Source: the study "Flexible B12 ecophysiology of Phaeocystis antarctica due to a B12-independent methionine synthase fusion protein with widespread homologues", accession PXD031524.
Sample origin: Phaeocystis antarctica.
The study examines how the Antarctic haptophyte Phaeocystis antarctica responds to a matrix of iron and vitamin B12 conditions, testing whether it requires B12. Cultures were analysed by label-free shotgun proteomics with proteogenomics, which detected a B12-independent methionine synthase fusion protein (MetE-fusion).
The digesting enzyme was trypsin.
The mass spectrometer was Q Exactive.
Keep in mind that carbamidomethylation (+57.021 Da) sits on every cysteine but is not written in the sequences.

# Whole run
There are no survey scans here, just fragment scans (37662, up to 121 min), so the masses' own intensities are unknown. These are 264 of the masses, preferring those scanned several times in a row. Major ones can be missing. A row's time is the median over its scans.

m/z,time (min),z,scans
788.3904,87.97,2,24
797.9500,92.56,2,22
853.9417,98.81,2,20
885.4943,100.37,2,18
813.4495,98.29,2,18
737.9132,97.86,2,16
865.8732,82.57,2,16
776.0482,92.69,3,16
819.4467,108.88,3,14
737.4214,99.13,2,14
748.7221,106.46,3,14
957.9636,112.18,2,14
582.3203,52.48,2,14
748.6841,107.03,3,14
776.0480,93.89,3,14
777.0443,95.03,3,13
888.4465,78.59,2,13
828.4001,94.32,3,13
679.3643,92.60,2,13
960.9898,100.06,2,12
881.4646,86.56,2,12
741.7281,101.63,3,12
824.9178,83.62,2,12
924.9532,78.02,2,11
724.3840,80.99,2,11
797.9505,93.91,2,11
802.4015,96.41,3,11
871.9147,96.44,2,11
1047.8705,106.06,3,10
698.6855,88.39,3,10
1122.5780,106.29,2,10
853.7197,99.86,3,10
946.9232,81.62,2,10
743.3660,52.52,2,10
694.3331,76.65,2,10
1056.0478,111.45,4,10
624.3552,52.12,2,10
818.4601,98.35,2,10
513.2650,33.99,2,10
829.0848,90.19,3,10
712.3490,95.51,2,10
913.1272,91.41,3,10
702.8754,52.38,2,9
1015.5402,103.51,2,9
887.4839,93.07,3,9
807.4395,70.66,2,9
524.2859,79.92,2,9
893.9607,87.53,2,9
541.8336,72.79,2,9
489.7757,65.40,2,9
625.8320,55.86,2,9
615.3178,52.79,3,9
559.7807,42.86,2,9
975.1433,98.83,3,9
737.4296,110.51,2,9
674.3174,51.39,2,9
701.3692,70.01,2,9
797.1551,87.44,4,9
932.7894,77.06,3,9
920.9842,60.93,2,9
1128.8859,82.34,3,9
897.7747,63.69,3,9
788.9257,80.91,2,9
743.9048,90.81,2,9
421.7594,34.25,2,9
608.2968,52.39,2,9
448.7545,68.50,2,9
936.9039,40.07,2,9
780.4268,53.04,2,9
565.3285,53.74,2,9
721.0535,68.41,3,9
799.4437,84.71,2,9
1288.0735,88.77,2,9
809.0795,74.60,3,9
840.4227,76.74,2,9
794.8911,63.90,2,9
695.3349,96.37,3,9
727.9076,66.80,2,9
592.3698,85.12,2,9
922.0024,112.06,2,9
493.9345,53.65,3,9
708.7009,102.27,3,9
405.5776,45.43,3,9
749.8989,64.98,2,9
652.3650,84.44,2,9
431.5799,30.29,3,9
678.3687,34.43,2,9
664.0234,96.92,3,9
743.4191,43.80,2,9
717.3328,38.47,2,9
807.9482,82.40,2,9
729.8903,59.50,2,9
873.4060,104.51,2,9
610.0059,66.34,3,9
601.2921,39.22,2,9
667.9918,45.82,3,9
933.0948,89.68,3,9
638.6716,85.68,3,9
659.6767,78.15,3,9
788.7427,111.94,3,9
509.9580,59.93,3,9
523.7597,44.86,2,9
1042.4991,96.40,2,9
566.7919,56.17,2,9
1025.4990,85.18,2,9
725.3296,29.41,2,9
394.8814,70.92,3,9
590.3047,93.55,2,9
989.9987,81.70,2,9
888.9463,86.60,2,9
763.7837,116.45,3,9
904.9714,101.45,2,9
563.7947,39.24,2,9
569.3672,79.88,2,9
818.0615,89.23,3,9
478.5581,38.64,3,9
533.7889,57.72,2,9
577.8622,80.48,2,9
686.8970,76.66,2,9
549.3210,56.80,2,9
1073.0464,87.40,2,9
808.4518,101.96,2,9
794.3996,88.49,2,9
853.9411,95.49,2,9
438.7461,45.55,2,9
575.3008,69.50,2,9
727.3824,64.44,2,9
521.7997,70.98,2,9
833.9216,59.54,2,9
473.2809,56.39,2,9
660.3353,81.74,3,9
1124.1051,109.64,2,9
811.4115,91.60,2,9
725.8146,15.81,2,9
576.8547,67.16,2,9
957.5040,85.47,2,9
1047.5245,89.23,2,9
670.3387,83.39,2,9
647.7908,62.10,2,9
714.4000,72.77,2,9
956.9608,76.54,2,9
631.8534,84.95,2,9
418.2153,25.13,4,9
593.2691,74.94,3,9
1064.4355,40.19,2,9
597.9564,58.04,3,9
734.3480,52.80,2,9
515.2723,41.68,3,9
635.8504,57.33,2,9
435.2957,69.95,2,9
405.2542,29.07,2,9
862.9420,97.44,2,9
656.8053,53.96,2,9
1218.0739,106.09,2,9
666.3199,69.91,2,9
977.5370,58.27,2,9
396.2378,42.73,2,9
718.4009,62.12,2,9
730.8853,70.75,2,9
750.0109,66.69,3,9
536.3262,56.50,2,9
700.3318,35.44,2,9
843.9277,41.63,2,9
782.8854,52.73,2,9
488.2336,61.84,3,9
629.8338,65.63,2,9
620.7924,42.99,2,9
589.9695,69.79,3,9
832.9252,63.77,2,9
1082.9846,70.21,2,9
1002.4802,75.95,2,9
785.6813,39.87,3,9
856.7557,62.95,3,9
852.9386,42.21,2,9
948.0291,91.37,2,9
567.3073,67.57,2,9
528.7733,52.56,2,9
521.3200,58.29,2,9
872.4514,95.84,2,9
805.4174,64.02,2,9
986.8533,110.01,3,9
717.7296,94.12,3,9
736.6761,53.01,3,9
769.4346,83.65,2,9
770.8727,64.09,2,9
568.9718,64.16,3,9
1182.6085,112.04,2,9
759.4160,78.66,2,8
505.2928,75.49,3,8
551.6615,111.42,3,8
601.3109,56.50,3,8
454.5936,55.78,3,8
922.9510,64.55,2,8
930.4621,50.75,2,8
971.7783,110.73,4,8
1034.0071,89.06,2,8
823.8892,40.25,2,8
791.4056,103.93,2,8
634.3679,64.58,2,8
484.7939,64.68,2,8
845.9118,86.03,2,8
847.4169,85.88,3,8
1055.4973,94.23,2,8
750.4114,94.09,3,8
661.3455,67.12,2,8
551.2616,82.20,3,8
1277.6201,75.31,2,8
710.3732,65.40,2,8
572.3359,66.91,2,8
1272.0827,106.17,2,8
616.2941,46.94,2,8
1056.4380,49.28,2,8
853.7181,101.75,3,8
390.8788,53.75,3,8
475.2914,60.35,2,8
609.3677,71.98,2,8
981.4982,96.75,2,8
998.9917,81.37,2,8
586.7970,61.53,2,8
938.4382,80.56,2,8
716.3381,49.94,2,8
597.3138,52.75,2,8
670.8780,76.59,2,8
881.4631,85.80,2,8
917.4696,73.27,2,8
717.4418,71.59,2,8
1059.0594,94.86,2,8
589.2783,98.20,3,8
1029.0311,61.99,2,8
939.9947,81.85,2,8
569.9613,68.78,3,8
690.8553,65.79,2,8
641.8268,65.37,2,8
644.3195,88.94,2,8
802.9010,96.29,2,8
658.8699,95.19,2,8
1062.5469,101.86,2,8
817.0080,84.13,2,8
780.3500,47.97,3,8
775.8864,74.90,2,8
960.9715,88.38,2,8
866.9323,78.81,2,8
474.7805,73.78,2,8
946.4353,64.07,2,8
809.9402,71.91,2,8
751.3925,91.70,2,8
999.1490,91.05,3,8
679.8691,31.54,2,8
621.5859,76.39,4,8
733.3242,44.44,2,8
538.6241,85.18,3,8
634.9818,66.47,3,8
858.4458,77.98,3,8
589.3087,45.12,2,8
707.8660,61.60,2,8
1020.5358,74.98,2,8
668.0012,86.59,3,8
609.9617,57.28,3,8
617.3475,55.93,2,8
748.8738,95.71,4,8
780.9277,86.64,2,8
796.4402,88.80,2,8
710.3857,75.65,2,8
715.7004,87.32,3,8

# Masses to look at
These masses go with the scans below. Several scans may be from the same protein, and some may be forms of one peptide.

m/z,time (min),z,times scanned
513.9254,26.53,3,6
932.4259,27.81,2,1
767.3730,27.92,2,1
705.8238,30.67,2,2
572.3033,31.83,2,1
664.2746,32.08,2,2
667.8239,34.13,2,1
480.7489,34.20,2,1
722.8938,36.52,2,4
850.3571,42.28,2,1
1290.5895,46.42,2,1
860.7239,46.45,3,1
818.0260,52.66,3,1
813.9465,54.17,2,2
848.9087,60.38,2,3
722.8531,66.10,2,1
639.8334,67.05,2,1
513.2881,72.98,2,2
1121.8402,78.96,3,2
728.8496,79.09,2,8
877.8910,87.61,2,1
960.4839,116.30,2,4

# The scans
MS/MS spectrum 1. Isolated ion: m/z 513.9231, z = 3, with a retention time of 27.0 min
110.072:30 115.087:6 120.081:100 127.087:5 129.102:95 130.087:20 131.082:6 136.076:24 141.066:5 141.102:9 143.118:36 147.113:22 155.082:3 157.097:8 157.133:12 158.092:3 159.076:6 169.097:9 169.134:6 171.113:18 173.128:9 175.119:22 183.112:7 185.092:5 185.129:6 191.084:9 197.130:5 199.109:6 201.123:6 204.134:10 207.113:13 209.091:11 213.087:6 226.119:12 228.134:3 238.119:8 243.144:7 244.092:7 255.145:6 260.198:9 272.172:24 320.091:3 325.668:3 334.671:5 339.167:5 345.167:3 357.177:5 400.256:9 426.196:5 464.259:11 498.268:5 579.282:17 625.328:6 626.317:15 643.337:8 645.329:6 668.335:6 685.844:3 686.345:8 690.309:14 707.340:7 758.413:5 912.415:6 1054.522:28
What each peak is:
y1+ +K: 147.113
y2+ +L: 260.198
y4+ +GM(ox): 464.259
y5+ +D: 579.282
y6+ +Q: 707.340
b2+ +NK: 243.144
b5+ +PTG: 498.268
b7+ +TS: 686.345
y1-H2O+: 129.102
y1-NH3+: 130.087
y4-CH4SO+: 400.256
y6-CH4SO+: 643.337
y6-NH3+: 690.309
y6-H2O++: 345.167
b2-NH3+: 226.119
b7-H2O+: 668.335
b7-H2O++: 334.671
internal-DGM(ox): 320.091
internal-PTGT: 357.177
Imm-F: 120.081
Assignment: NKPTGTSFQDGM(ox)LK [confident, 99%]
Source protein: magnesium chelatase (PANT1444_LOCUS16355, A0A6T7T859)

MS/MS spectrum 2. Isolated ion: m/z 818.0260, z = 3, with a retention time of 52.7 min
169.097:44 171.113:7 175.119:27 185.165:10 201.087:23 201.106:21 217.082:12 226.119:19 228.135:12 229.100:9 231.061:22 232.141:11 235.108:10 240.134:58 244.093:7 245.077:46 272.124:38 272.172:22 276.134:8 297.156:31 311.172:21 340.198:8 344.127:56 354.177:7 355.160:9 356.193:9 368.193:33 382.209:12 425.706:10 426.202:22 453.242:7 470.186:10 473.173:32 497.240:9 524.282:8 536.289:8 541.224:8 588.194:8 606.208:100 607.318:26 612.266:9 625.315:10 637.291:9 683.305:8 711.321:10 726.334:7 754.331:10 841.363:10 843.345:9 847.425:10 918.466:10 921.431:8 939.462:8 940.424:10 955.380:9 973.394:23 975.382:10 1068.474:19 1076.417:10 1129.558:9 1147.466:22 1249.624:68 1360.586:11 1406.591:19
What each peak is:
y5+: 606.208
y10+: 973.394
b2+ +DD: 231.061
b5+ +APA: 470.186
b6+ +A: 541.224
b7+ +A: 612.266
b8+ +A: 683.305
b9+ +A: 754.331
y2-H2O+: 245.077
y5-H2O+: 588.194
y10-H2O+: 955.380
internal-GAP: 226.119
internal-APA: 240.134
internal-GAPA: 297.156
internal-APAA: 311.172
internal-PMD: 344.127
internal-DAPA: 355.160
internal-PAAGA: 368.193
internal-PAAAA: 382.209
internal-PAAAAA: 453.242
internal-PMDE: 473.173
Assignment: DDAPAAAAAADATGAPAAPAAGAPMDED [probable, 90%]
Source protein: Proteasome subunit alpha type (PANT1444_LOCUS8122, A0A7S0EGJ9)

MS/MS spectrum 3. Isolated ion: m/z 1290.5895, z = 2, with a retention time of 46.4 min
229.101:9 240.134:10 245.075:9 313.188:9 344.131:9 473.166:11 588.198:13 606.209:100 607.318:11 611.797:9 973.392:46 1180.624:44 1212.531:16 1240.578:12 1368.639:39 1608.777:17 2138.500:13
What each peak is:
y5+: 606.209
y10+: 973.392
y13+ +PAA: 1212.531
b14+: 1240.578
b16+ +GA: 1368.639
y2-H2O+: 245.075
y5-H2O+: 588.198
internal-PM: 229.101
internal-APA: 240.134
internal-PMDE: 473.166
Assignment: KDDAPAAAAAADATGAPAAPAAGAPMDED [possible, 60%]
Source protein: Proteasome subunit alpha type (PANT1444_LOCUS8122, A0A7S0EGJ9), if the peptide is right

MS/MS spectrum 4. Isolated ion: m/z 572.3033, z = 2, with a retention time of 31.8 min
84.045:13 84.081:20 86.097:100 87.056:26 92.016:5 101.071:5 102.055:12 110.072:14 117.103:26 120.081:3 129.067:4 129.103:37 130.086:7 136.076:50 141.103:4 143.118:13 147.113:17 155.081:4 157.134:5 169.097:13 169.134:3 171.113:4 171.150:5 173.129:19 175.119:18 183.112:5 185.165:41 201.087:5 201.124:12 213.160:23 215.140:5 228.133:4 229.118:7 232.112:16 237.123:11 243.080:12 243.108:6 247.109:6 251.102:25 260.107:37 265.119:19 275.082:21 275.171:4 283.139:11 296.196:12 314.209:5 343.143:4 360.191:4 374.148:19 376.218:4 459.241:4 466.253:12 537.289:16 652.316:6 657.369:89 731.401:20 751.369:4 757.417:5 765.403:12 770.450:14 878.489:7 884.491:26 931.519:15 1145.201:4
What each peak is:
y1+ +R: 175.119
y6+: 657.369
y7+ +L: 770.450
y8+ +N: 884.491
b2+ +VC: 260.107
b3+ +N: 374.148
a2+: 232.112
internal-PAN: 283.139
Imm-L/I: 86.097
Imm-N: 87.056
Assignment: VCNLPANSLR [probable, 90%]
Source protein: Uncharacterized protein (PANT1444_LOCUS1618, A0A7S0HCQ7)

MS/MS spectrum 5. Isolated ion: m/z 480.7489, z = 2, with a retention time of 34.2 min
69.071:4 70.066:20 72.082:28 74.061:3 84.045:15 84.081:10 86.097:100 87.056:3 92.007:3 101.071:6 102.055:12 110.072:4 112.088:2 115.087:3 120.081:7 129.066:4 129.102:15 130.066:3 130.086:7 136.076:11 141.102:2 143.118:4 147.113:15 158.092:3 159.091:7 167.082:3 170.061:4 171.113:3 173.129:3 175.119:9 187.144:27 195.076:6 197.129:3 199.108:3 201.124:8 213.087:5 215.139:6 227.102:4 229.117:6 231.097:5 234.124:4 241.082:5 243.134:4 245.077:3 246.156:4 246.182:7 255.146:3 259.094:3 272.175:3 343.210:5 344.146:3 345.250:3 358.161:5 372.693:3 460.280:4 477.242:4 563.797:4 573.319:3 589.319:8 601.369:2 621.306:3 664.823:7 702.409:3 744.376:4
What each peak is:
y1+ +K: 147.113
y2+ +V: 246.182
y3+ +V: 345.250
y4+ +D: 460.280
y5+ +E: 589.319
y6+ +I: 702.409
b2+ +EE: 259.094
y1-H2O+: 129.102
y1-NH3+: 130.086
b2-H2O+: 241.082
a1+: 102.055
a2+: 231.097
internal-EI-CO: 215.139
internal-EI: 243.134
internal-ED: 245.077
internal-EDV: 344.146
internal-IED: 358.161
Imm-V: 72.082
Imm-E-H2O: 84.045
Imm-K-NH3: 84.081
Imm-L/I: 86.097
Assignment: EEIEDVVK [confident, 99%]
Source protein: PseI/NeuA/B-like domain-containing protein (PANT1444_LOCUS19897, A0A7S0I2W6)

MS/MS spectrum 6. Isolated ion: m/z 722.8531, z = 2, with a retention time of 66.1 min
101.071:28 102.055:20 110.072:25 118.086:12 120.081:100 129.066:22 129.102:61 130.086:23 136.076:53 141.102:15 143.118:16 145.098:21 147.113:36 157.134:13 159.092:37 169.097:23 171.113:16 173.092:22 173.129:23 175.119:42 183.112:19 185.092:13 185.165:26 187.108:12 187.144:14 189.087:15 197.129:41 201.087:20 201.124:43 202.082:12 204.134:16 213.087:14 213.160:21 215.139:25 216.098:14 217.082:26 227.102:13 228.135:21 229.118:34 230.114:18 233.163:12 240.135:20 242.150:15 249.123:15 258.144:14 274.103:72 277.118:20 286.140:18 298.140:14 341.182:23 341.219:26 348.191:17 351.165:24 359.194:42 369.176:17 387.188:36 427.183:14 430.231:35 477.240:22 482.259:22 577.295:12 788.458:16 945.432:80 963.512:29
What each peak is:
y1+ +K: 147.113
y8+: 945.432
b2+ +TD: 217.082
b3+ +G: 274.103
b4+ +L: 387.188
y1-H2O+: 129.102
y1-NH3+: 130.086
y10-H2O++: 577.295
b4-H2O+: 369.176
b5-H2O+: 482.259
a2+: 189.087
a4+: 359.194
internal-DGL: 286.140
internal-PAE: 298.140
internal-PAEE: 427.183
Imm-E: 102.055
Imm-W: 159.092
Assignment: TDGLLPAEEWADK [probable, 90%]
Source protein: Clathrin/coatomer adaptor adaptin-like N-terminal domain-containing protein (PANT1444_LOCUS635, A0A7S0H914)

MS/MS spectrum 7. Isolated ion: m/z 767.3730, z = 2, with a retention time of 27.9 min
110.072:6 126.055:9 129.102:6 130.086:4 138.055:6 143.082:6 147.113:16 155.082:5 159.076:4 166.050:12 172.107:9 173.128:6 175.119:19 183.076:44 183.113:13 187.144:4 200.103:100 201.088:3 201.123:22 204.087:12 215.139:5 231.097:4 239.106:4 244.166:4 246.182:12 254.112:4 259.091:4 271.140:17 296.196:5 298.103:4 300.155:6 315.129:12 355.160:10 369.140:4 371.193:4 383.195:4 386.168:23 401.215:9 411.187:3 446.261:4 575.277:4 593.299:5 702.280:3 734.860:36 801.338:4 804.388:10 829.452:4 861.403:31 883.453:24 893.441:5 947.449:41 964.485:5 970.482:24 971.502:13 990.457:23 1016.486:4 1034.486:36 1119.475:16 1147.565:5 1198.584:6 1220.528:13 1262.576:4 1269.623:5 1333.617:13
What each peak is:
y1+ +R: 175.119
y3+ +PE: 401.215
y5+ +SS: 575.277
y8+ +GAT: 804.388
y9+ +G: 861.403
y10+ +E: 990.457
y11+ +E: 1119.475
y12+ +T: 1220.528
y13+ +L: 1333.617
b2+ +VT: 201.123
b2-H2O+: 183.113
b3-H2O+: 296.196
a2+: 173.128
internal-EGGA: 315.129
Assignment: VTLTEEGGATSSPER [confident, 99%]
Source protein: Peptidase S9 prolyl oligopeptidase catalytic domain-containing protein (PANT1444_LOCUS19736, A0A7S0I2M5)
Another precursor seems to contribute: AQADISPEQM(ox)AEVK (2+), giving y1+ 147.113, b2+ 200.103, y2+ 246.182, b3+ 271.140, b4+ 386.168, y4+ 446.261, y5+ 593.299, y8+ 947.449, y9+ 1034.486, y10+ 1147.565

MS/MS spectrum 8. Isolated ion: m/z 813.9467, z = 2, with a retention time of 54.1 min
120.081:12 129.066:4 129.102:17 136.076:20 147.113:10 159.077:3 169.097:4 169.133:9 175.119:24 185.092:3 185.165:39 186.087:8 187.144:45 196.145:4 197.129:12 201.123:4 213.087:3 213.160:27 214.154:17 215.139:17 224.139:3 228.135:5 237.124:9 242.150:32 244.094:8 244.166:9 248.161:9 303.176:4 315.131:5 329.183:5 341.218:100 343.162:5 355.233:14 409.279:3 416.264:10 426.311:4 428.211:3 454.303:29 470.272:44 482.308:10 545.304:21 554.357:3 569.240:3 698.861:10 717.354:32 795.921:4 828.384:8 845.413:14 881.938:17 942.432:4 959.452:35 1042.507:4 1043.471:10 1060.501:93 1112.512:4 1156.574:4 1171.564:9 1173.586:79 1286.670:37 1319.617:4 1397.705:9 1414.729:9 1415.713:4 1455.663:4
What each peak is:
y1+ +R: 175.119
y2+ +Q: 303.176
y3+ +L: 416.264
y4+ +E: 545.304
y6+ +GD: 717.354
y7+ +Q: 845.413
y8+ +N: 959.452
y9+ +T: 1060.501
y10+ +I: 1173.586
y11+ +I: 1286.670
y12+ +Q: 1414.729
b2+ +VI: 213.160
b3+ +Q: 341.218
b4+ +I: 454.303
y7-NH3+: 828.384
y8-NH3+: 942.432
y9-NH3+: 1043.471
y12-NH3+: 1397.705
y12-H2O++: 698.861
a2+: 185.165
internal-QG: 186.087
internal-IT-CO: 187.144
internal-IT-H2O: 197.129
internal-IQ-CO: 214.154
internal-IT: 215.139
internal-IQ: 242.150
internal-ITN: 329.183
internal-IQI: 355.233
Assignment: VIQIITNQGDELQR [confident, 99%]
Source protein: Clathrin/coatomer adaptor adaptin-like N-terminal domain-containing protein (PANT1444_LOCUS635, A0A7S0H914)

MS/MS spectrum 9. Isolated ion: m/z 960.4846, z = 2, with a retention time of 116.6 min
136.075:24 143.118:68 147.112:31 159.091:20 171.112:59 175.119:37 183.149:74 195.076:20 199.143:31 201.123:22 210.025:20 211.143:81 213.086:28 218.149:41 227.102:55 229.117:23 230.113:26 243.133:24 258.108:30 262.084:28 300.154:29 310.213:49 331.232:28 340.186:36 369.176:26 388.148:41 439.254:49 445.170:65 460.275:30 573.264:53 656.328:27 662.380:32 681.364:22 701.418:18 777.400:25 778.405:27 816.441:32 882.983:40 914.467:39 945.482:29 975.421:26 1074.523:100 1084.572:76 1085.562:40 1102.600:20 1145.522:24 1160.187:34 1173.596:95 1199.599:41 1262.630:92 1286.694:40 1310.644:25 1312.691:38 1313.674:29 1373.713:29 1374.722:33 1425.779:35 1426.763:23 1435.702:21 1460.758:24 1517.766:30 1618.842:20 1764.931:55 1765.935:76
What each peak is: no assignments
Assignment: unknown
A peptide near this m/z would explain some peaks: GLETGSSLVEEDQLELAK (2+), giving y1+ 147.112, b2+ 171.112, y2+ 218.149, b3+ 300.154, y3+ 331.232, y4+ 460.275, y6+ 701.418, y7+ 816.441, y10+ 1173.596, y12+ 1373.713, y13+ 1460.758, y14+ 1517.766

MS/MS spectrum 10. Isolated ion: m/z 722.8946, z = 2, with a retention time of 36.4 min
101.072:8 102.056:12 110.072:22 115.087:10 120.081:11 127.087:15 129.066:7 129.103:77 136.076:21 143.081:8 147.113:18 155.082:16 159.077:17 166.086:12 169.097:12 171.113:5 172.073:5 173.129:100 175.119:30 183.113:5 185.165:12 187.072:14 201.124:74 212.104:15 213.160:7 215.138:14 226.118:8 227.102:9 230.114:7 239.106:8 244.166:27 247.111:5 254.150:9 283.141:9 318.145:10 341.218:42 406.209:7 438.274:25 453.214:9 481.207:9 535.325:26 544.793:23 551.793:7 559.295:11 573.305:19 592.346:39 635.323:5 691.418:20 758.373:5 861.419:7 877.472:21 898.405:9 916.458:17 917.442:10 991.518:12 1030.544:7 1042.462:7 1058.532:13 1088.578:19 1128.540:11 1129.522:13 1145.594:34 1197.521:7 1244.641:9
What each peak is:
y1+ +K: 147.113
y2+ +P: 244.166
y3+ +P: 341.218
y4+ +P: 438.274
y5+ +P: 535.325
y6+ +G: 592.346
y7+ +V: 691.418
y9+ +GE: 877.472
y10+ +N: 991.518
y11+ +P: 1088.578
y11++: 544.793
y12+ +G: 1145.594
y12++: 573.305
b2+ +SI: 201.124
y1-H2O+: 129.103
b2-H2O+: 183.113
a2+: 173.129
internal-GP-CO: 127.087
internal-GP: 155.082
internal-GE-CO: 159.077
internal-NG: 172.073
internal-IV-CO: 185.165
internal-GE: 187.072
internal-PN: 212.104
internal-IV: 213.160
internal-VGP: 254.150
Imm-E: 102.056
Assignment: SIVGPNGEVGPPPPK [confident, 99%]
Source protein: EF-hand domain-containing protein (PANT1444_LOCUS5091, A0A7S0E816)

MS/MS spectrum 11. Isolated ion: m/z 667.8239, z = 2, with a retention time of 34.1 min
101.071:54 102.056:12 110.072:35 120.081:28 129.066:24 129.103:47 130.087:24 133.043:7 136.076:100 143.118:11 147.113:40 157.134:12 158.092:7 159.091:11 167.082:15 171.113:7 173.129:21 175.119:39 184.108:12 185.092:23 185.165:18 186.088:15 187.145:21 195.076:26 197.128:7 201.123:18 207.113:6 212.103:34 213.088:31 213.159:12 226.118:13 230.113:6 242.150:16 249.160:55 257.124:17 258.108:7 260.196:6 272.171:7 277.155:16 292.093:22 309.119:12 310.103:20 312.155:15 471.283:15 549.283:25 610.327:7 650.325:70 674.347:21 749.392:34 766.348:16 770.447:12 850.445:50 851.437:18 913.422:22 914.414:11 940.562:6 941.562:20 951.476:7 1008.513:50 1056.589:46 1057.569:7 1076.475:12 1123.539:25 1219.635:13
What each peak is:
y1+ +R: 175.119
y4+ +STW: 549.283
y5+ +T: 650.325
y6+ +V: 749.392
y7+ +T: 850.445
y9+ +GT: 1008.513
y10+ +D: 1123.539
b2+ +NP: 212.103
y1-NH3+: 158.092
b2-NH3+: 195.076
b3-H2O+: 309.119
b3-NH3+: 310.103
a2+: 184.108
Imm-W: 159.091
Assignment: NPDGTTVTSTWR [confident, 99%]
Source protein: Uncharacterized protein (PANT1444_LOCUS7, A0A7S0DW18)

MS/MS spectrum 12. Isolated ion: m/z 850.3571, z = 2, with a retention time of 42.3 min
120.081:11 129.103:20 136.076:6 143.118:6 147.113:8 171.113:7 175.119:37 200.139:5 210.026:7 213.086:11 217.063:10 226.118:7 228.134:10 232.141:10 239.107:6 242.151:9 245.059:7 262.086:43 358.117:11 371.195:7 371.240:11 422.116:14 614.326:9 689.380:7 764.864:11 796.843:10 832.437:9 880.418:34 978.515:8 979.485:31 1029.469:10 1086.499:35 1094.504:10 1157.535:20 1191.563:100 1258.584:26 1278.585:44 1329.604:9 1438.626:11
What each peak is:
y1+ +R: 175.119
y2+ +G: 232.141
y7+: 880.418
y8+ +V: 979.485
y9+ +D: 1094.504
y10+ +P: 1191.563
y11+ +S: 1278.585
y12+ +C: 1438.626
b2+ +M(ox)N: 262.086
b3+ +C: 422.116
b2-NH3+: 245.059
b3-CH4SO+: 358.117
internal-LG-CO: 143.118
internal-LG: 171.113
internal-PD: 213.086
Imm-Y: 136.076
Assignment: M(ox)NCSPDVNYEELGR [confident, 99%]
Source protein: AAA+ ATPase domain-containing protein (PANT1444_LOCUS8050, A0A7S0HI73)

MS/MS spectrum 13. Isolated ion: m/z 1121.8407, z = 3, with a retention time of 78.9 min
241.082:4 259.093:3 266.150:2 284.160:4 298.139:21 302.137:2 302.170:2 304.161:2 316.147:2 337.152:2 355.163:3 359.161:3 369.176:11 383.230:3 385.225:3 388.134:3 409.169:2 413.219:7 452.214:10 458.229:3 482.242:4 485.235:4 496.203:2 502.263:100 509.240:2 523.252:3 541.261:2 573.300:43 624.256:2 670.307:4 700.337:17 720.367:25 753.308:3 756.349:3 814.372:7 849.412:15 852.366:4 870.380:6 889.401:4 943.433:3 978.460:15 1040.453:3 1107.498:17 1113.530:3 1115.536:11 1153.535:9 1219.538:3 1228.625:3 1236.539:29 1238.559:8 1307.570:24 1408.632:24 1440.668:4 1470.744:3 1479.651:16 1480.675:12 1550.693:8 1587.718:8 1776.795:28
What each peak is:
y2+ +ER: 304.161
y4+ +PT: 502.263
y5+ +A: 573.300
y6+ +F: 720.367
y7+ +E: 849.412
y8+ +E: 978.460
y9+ +E: 1107.498
y10+ +E: 1236.539
y11+ +A: 1307.570
y12+ +T: 1408.632
y13+ +A: 1479.651
y14+ +A: 1550.693
y16+ +PE: 1776.795
y23++: 1238.559
b3+ +TIS: 302.170
b12+: 1153.535
b16+: 1587.718
y4-NH3+: 485.235
b3-H2O+: 284.160
b4-H2O+: 383.230
b7-H2O+: 756.349
b9-H2O+: 870.380
b15-H2O+: 1440.668
internal-EE-H2O: 241.082
internal-EE: 259.093
internal-PPA: 266.150
internal-AEP: 298.139
internal-TAE: 302.137
internal-PEAA: 369.176
internal-EEE: 388.134
internal-PPAF: 413.219
internal-PEAATA: 541.261
Assignment: TISVEDEGGPPAFSAEPEAATAEEEEFAPTER [confident, 99%]
Source protein: EF-hand domain-containing protein (PANT1444_LOCUS5091, A0A7S0E816)

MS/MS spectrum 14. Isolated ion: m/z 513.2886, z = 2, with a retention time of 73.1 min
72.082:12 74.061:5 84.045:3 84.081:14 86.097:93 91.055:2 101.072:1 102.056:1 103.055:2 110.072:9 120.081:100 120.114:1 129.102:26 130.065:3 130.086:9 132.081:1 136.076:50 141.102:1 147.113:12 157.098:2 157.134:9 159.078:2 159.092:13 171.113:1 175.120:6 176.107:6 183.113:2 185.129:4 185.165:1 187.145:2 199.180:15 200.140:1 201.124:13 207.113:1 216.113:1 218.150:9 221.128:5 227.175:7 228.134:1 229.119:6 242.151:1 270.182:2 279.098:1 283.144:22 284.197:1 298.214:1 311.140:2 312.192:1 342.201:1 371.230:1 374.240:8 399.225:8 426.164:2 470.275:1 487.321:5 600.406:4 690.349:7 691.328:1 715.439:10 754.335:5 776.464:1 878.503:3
What each peak is:
y1+ +K: 147.113
y2+ +A: 218.150
y4+ +GV: 374.240
y5+ +L: 487.321
y6+ +I: 600.406
y7+ +D: 715.439
y8+ +Y: 878.503
b2+ +FY: 311.140
b3+ +D: 426.164
y1-H2O+: 129.102
y1-NH3+: 130.086
y2-H2O+: 200.140
y2-NH3+: 201.124
a2+: 283.144
internal-GV: 157.098
internal-LG: 171.113
internal-IL-CO: 199.180
internal-IL: 227.175
internal-GVA: 228.134
internal-DI: 229.119
internal-LGV: 270.182
internal-YD: 279.098
internal-ILG: 284.197
internal-DIL: 342.201
internal-DILG: 399.225
Imm-V: 72.082
Imm-K-NH3: 84.081
Imm-L/I: 86.097
Imm-F: 120.081
Imm-Y: 136.076
Assignment: FYDILGVAK [confident, 99%]
Source protein: J domain-containing protein (PANT1444_LOCUS4209, A0A7S0E5P8)

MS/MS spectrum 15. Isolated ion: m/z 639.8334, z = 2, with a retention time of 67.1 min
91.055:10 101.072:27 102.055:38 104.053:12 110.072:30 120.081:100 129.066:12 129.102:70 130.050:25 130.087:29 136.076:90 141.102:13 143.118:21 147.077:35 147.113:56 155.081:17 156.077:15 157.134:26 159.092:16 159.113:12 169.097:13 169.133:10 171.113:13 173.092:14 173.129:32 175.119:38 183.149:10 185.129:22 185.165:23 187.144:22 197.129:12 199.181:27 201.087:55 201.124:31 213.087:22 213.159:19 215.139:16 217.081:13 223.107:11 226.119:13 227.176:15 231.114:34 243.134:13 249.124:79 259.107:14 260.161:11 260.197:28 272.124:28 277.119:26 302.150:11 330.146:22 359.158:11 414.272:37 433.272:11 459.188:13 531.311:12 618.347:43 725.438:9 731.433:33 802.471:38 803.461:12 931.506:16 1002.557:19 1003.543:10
What each peak is:
y1+ +K: 147.113
y2+ +L: 260.197
y5+ +GDV: 531.311
y6+ +S: 618.347
y7+ +L: 731.433
y8+ +A: 802.471
y9+ +E: 931.506
y10+ +A: 1002.557
b2+ +EF: 277.119
y1-H2O+: 129.102
y1-NH3+: 130.087
b2-H2O+: 259.107
b3-H2O+: 330.146
b4-H2O+: 459.188
a1+: 102.055
a2+: 249.124
internal-AEA: 272.124
internal-SGDV: 359.158
Imm-F: 120.081
Assignment: EFAEALSGDVLK [confident, 99%]
Source protein: Clathrin/coatomer adaptor adaptin-like N-terminal domain-containing protein (PANT1444_LOCUS635, A0A7S0H914)

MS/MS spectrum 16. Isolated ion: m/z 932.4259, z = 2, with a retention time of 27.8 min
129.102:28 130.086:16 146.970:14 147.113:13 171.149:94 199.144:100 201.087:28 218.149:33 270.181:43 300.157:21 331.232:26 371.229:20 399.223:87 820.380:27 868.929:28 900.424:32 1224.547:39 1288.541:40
What each peak is:
y1+ +K: 147.113
y2+ +A: 218.149
y3+ +I: 331.232
b2+ +VV: 199.144
b3+ +A: 270.181
b4+ +E: 399.223
y1-H2O+: 129.102
y1-NH3+: 130.086
y8-CH4SO+: 820.380
y12-CH4SO+: 1288.541
a2+: 171.149
a4+: 371.229
precursor-CH4SO++: 900.424
internal-AE: 201.087
internal-VAE: 300.157
Assignment: VVAEIGCNHM(ox)GSM(ox)DIAK [probable, 90%]
Source protein: PseI/NeuA/B-like domain-containing protein (PANT1444_LOCUS19897, A0A7S0I2W6)

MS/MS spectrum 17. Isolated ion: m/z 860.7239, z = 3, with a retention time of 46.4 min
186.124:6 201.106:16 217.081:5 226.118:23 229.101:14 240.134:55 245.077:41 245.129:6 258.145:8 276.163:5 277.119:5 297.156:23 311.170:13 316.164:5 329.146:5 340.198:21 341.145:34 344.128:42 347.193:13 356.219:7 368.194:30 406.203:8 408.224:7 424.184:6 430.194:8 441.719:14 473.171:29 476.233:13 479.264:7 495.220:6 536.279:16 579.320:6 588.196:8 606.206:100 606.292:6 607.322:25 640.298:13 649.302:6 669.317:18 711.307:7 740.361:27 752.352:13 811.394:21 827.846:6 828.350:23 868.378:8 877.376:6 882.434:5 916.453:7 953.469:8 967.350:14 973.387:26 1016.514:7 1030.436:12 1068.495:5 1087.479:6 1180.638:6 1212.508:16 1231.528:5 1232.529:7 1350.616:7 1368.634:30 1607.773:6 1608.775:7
Against scan 2, the neutral mass is about 128.09 Da heavier. Shared peaks include scan 2's y5+ and y10+. Shifted by that mass: that scan's b6+ to 669.317 (b7+ here), b7+ to 740.361 (b8+ here), b8+ to 811.394 (b9+ here), b9+ to 882.434 (b10+ here).
What each peak is:
y5+: 606.206
y10+: 973.387
y13+ +PAA: 1212.508
b4+: 430.194
b7+ +PAA: 669.317
b8+ +A: 740.361
b9+ +A: 811.394
b9++: 406.203
b10+ +A: 882.434
b10++: 441.719
b11+ +A: 953.469
b12+ +D: 1068.495
b15++ +ATG: 649.302
b16+ +A: 1368.634
b19+ +PAA: 1607.773
y2-H2O+: 245.077
y5-H2O+: 588.196
b2-H2O+: 226.118
b3-H2O+: 341.145
b15-H2O++: 640.298
b16-H2O+: 1350.616
internal-PM-CO: 201.106
internal-PM: 229.101
internal-APA: 240.134
internal-GAPA: 297.156
internal-APAA: 311.170
internal-AAAD: 329.146
internal-PMD: 344.128
internal-PAAGA: 368.194
internal-PAAPA: 408.224
internal-PMDE: 473.171
internal-PAAPAA: 479.264
b19+ M+1: 1608.775
Assignment: KDDAPAAAAAADATGAPAAPAAGAPMDED [probable, 90%]
Source protein: Proteasome subunit alpha type (PANT1444_LOCUS8122, A0A7S0EGJ9)

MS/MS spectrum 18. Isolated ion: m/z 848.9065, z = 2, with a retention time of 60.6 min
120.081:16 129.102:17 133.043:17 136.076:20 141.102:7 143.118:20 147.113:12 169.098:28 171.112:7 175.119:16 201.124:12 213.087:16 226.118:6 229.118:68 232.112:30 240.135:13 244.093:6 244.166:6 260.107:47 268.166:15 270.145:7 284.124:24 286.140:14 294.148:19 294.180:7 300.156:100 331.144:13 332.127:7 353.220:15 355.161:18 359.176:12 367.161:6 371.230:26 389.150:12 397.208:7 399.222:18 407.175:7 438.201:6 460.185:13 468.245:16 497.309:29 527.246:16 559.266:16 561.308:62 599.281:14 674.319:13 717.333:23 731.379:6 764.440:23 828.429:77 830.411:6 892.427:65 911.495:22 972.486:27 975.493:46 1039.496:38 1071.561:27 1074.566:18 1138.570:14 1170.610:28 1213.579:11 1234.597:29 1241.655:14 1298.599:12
What each peak is:
y1+ +K: 147.113
y2+ +M(ox): 294.148
y5+ +PAV: 561.308
y8+ +PSM(ox): 892.427
y9+ +F: 1039.496
y10+ +V: 1138.570
y11+ +C: 1298.599
b2+ +LD: 229.118
b3+ +A: 300.156
b4+ +V: 399.222
y1-H2O+: 129.102
y5-CH4SO+: 497.309
y7-CH4SO+: 731.379
y8-CH4SO+: 828.429
y8-NH3++: 438.201
y9-CH4SO+: 975.493
y10-CH4SO+: 1074.566
y11-CH4SO+: 1234.597
a2+: 201.124
a4+: 371.230
internal-PAV: 268.166
internal-DAV: 286.140
internal-AVC: 331.144
internal-PSM(ox): 332.127
internal-VCV: 359.176
internal-CVF: 407.175
Imm-F: 120.081
Imm-C(cam): 133.043
Assignment: LDAVCVFPSM(ox)PAVM(ox)K [probable, 90%]
Source protein: magnesium chelatase (PANT1444_LOCUS16355, A0A6T7T859)

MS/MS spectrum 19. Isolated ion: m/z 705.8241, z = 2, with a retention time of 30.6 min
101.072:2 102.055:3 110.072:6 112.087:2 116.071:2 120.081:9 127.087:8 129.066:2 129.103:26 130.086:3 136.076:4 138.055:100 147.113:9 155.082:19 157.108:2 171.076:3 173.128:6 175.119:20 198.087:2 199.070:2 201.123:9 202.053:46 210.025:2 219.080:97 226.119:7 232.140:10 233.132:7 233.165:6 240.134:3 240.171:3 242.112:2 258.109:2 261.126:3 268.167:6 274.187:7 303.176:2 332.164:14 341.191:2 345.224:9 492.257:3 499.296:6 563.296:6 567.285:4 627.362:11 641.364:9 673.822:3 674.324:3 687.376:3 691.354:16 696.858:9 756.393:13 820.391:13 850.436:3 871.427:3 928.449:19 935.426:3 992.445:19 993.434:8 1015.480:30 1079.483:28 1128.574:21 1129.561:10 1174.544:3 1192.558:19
What each peak is:
y1+ +R: 175.119
y2+ +G: 232.140
y3+ +L: 345.224
y4+ +M(ox): 492.257
y5+ +A: 563.296
y7+ +GA: 691.354
y8+ +E: 820.391
y9+ +D: 935.426
y10+ +G: 992.445
y11+ +S: 1079.483
y12+ +L: 1192.558
b2+ +AM(ox): 219.080
b3+ +L: 332.164
y1-H2O+: 157.108
y5-CH4SO+: 499.296
y7-NH3+: 674.324
y9-CH4SO+: 871.427
y10-CH4SO+: 928.449
y11-CH4SO+: 1015.480
y12-H2O+: 1174.544
b2-CH4SO+: 155.082
b3-CH4SO+: 268.167
precursor-CH4SO++: 673.822
internal-EGA: 258.109
Imm-E: 102.055
Imm-R-NH3: 112.087
Assignment: AM(ox)LSGDEGAAM(ox)LGR [confident, 99%]
Source protein: tRNA-binding domain-containing protein (PANT1444_LOCUS18764, A0A7S0I019)

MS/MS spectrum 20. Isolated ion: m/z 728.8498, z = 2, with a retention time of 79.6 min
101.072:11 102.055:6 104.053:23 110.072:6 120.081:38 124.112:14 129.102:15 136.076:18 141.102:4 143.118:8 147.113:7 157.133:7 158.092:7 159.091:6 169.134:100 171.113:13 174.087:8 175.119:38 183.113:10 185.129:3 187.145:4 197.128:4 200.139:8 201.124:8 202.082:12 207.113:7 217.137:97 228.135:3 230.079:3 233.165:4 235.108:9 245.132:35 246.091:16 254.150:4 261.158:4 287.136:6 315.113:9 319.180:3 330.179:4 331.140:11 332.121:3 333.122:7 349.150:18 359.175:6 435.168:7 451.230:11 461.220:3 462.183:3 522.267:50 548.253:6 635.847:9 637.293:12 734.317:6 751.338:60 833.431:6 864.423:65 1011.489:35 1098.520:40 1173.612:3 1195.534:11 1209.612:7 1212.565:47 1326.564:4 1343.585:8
What each peak is: no assignments
Assignment: unknown

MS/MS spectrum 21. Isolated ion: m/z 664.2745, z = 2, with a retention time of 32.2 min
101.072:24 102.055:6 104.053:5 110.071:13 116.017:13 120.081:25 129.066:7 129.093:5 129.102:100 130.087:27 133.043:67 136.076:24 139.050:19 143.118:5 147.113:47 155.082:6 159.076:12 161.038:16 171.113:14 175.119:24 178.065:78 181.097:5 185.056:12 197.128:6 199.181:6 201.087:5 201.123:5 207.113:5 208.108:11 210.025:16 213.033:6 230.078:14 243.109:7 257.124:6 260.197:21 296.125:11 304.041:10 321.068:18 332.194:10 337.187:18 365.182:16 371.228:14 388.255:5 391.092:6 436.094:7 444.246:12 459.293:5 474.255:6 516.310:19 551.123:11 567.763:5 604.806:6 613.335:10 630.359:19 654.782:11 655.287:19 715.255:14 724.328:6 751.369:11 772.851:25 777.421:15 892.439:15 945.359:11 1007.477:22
What each peak is:
y1+ +K: 147.113
y2+ +L: 260.197
y3+ +Q: 388.255
y4+ +A: 459.293
y5+ +G: 516.310
y6+ +N: 630.359
y7+ +F: 777.421
y8+ +D: 892.439
y9+ +D: 1007.477
b2+ +CC: 321.068
b3+ +D: 436.094
b4+ +D: 551.123
y1-H2O+: 129.102
y1-NH3+: 130.087
y3-NH3+: 371.228
y6-NH3+: 613.335
a1+: 133.043
internal-NGA: 243.109
internal-GAQ: 257.124
internal-CDD: 391.092
Imm-Q: 101.072
Imm-F: 120.081
Assignment: CCDDFNGAQLK [confident, 99%]
Source protein: AAA+ ATPase domain-containing protein (PANT1444_LOCUS8050, A0A7S0HI73)

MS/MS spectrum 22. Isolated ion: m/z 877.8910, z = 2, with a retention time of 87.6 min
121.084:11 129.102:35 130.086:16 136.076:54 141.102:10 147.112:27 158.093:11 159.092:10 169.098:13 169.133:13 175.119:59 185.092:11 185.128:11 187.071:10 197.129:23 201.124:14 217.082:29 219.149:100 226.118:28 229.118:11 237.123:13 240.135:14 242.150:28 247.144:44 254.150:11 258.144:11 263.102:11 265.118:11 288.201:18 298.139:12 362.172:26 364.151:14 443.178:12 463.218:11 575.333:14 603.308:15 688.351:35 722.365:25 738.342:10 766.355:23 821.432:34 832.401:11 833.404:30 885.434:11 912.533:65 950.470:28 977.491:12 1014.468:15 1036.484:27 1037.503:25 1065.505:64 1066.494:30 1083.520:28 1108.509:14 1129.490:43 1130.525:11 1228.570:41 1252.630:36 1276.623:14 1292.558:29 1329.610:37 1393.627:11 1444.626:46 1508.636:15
What each peak is:
y1+ +R: 175.119
y2+ +L: 288.201
y4+ +TW: 575.333
y5+ +M(ox): 722.365
y6+ +Y: 885.434
y7+ +E: 1014.468
y8+ +D: 1129.490
y9+ +Y: 1292.558
y10+ +T: 1393.627
y11+ +D: 1508.636
b2+ +VF: 247.144
b3+ +D: 362.172
b4+ +T: 463.218
y1-NH3+: 158.093
y6-CH4SO+: 821.432
y7-CH4SO+: 950.470
y8-CH4SO+: 1065.505
y9-CH4SO+: 1228.570
y10-CH4SO+: 1329.610
a2+: 219.149
internal-FDT: 364.151
Imm-Y: 136.076
Imm-W: 159.092
Assignment: VFDTYDEYM(ox)TWLR [confident, 99%]
Source protein: magnesium chelatase (PANT1444_LOCUS16355, A0A6T7T859)

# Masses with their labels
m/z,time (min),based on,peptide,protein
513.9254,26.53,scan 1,NKPTGTSFQDGM(ox)LK,magnesium chelatase (A0A6T7T859)
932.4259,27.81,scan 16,VVAEIGCNHM(ox)GSM(ox)DIAK,PseI/NeuA/B-like domain-containing protein (A0A7S0I2W6)
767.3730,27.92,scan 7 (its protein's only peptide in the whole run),VTLTEEGGATSSPER,Peptidase S9 prolyl oligopeptidase catalytic domain-containing protein (A0A7S0I2M5) (rests on one peptide)
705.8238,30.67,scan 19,AM(ox)LSGDEGAAM(ox)LGR,tRNA-binding domain-containing protein (A0A7S0I019)
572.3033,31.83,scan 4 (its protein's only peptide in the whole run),VCNLPANSLR,Uncharacterized protein (A0A7S0HCQ7) (rests on one peptide)
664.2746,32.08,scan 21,CCDDFNGAQLK,AAA+ ATPase domain-containing protein (A0A7S0HI73)
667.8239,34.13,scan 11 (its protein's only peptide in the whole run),NPDGTTVTSTWR,Uncharacterized protein (A0A7S0DW18) (rests on one peptide)
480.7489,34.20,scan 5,EEIEDVVK,PseI/NeuA/B-like domain-containing protein (A0A7S0I2W6)
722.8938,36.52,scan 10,SIVGPNGEVGPPPPK,EF-hand domain-containing protein (A0A7S0E816)
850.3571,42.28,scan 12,M(ox)NCSPDVNYEELGR,AAA+ ATPase domain-containing protein (A0A7S0HI73)
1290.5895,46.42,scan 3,KDDAPAAAAAADATGAPAAPAAGAPMDED (uncertain),"Proteasome subunit alpha type (A0A7S0EGJ9), if the peptide is right"
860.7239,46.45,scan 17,KDDAPAAAAAADATGAPAAPAAGAPMDED,Proteasome subunit alpha type (A0A7S0EGJ9)
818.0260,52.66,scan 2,DDAPAAAAAADATGAPAAPAAGAPMDED,Proteasome subunit alpha type (A0A7S0EGJ9)
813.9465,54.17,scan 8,VIQIITNQGDELQR,Clathrin/coatomer adaptor adaptin-like N-terminal domain-containing protein (A0A7S0H914)
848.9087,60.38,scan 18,LDAVCVFPSM(ox)PAVM(ox)K,magnesium chelatase (A0A6T7T859)
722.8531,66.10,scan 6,TDGLLPAEEWADK,Clathrin/coatomer adaptor adaptin-like N-terminal domain-containing protein (A0A7S0H914)
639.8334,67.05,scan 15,EFAEALSGDVLK,Clathrin/coatomer adaptor adaptin-like N-terminal domain-containing protein (A0A7S0H914)
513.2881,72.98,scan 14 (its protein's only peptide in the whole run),FYDILGVAK,J domain-containing protein (A0A7S0E5P8) (rests on one peptide)
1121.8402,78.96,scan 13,TISVEDEGGPPAFSAEPEAATAEEEEFAPTER,EF-hand domain-containing protein (A0A7S0E816)
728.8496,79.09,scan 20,unassigned,-
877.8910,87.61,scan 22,VFDTYDEYM(ox)TWLR,magnesium chelatase (A0A6T7T859)
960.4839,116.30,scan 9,unassigned,-

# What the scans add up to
- Scans 1, 18 and 22: 3 peptides of magnesium chelatase (PANT1444_LOCUS16355, A0A6T7T859). These scans cover residues 144-158, 184-197 and 280-292 of its 685 residues.
- Scans 2 and 17: 2 peptides of Proteasome subunit alpha type (PANT1444_LOCUS8122, A0A7S0EGJ9). These scans cover residues 245-273 of its 273 residues. Scan 3 may belong here too.
- Scans 5 and 16: 2 peptides of PseI/NeuA/B-like domain-containing protein (PANT1444_LOCUS19897, A0A7S0I2W6). These scans cover residues 22-38 and 166-173 of its 307 residues.
- Scans 6, 8 and 15: 3 peptides of Clathrin/coatomer adaptor adaptin-like N-terminal domain-containing protein (PANT1444_LOCUS635, A0A7S0H914). These scans cover residues 135-146, 172-184 and 454-467 of its 629 residues.
- Scans 10 and 13: 2 peptides of EF-hand domain-containing protein (PANT1444_LOCUS5091, A0A7S0E816). These scans cover residues 133-164 and 280-294 of its 301 residues.
- Scans 12 and 21: 2 peptides of AAA+ ATPase domain-containing protein (PANT1444_LOCUS8050, A0A7S0HI73). These scans cover residues 159-183 of its 225 residues.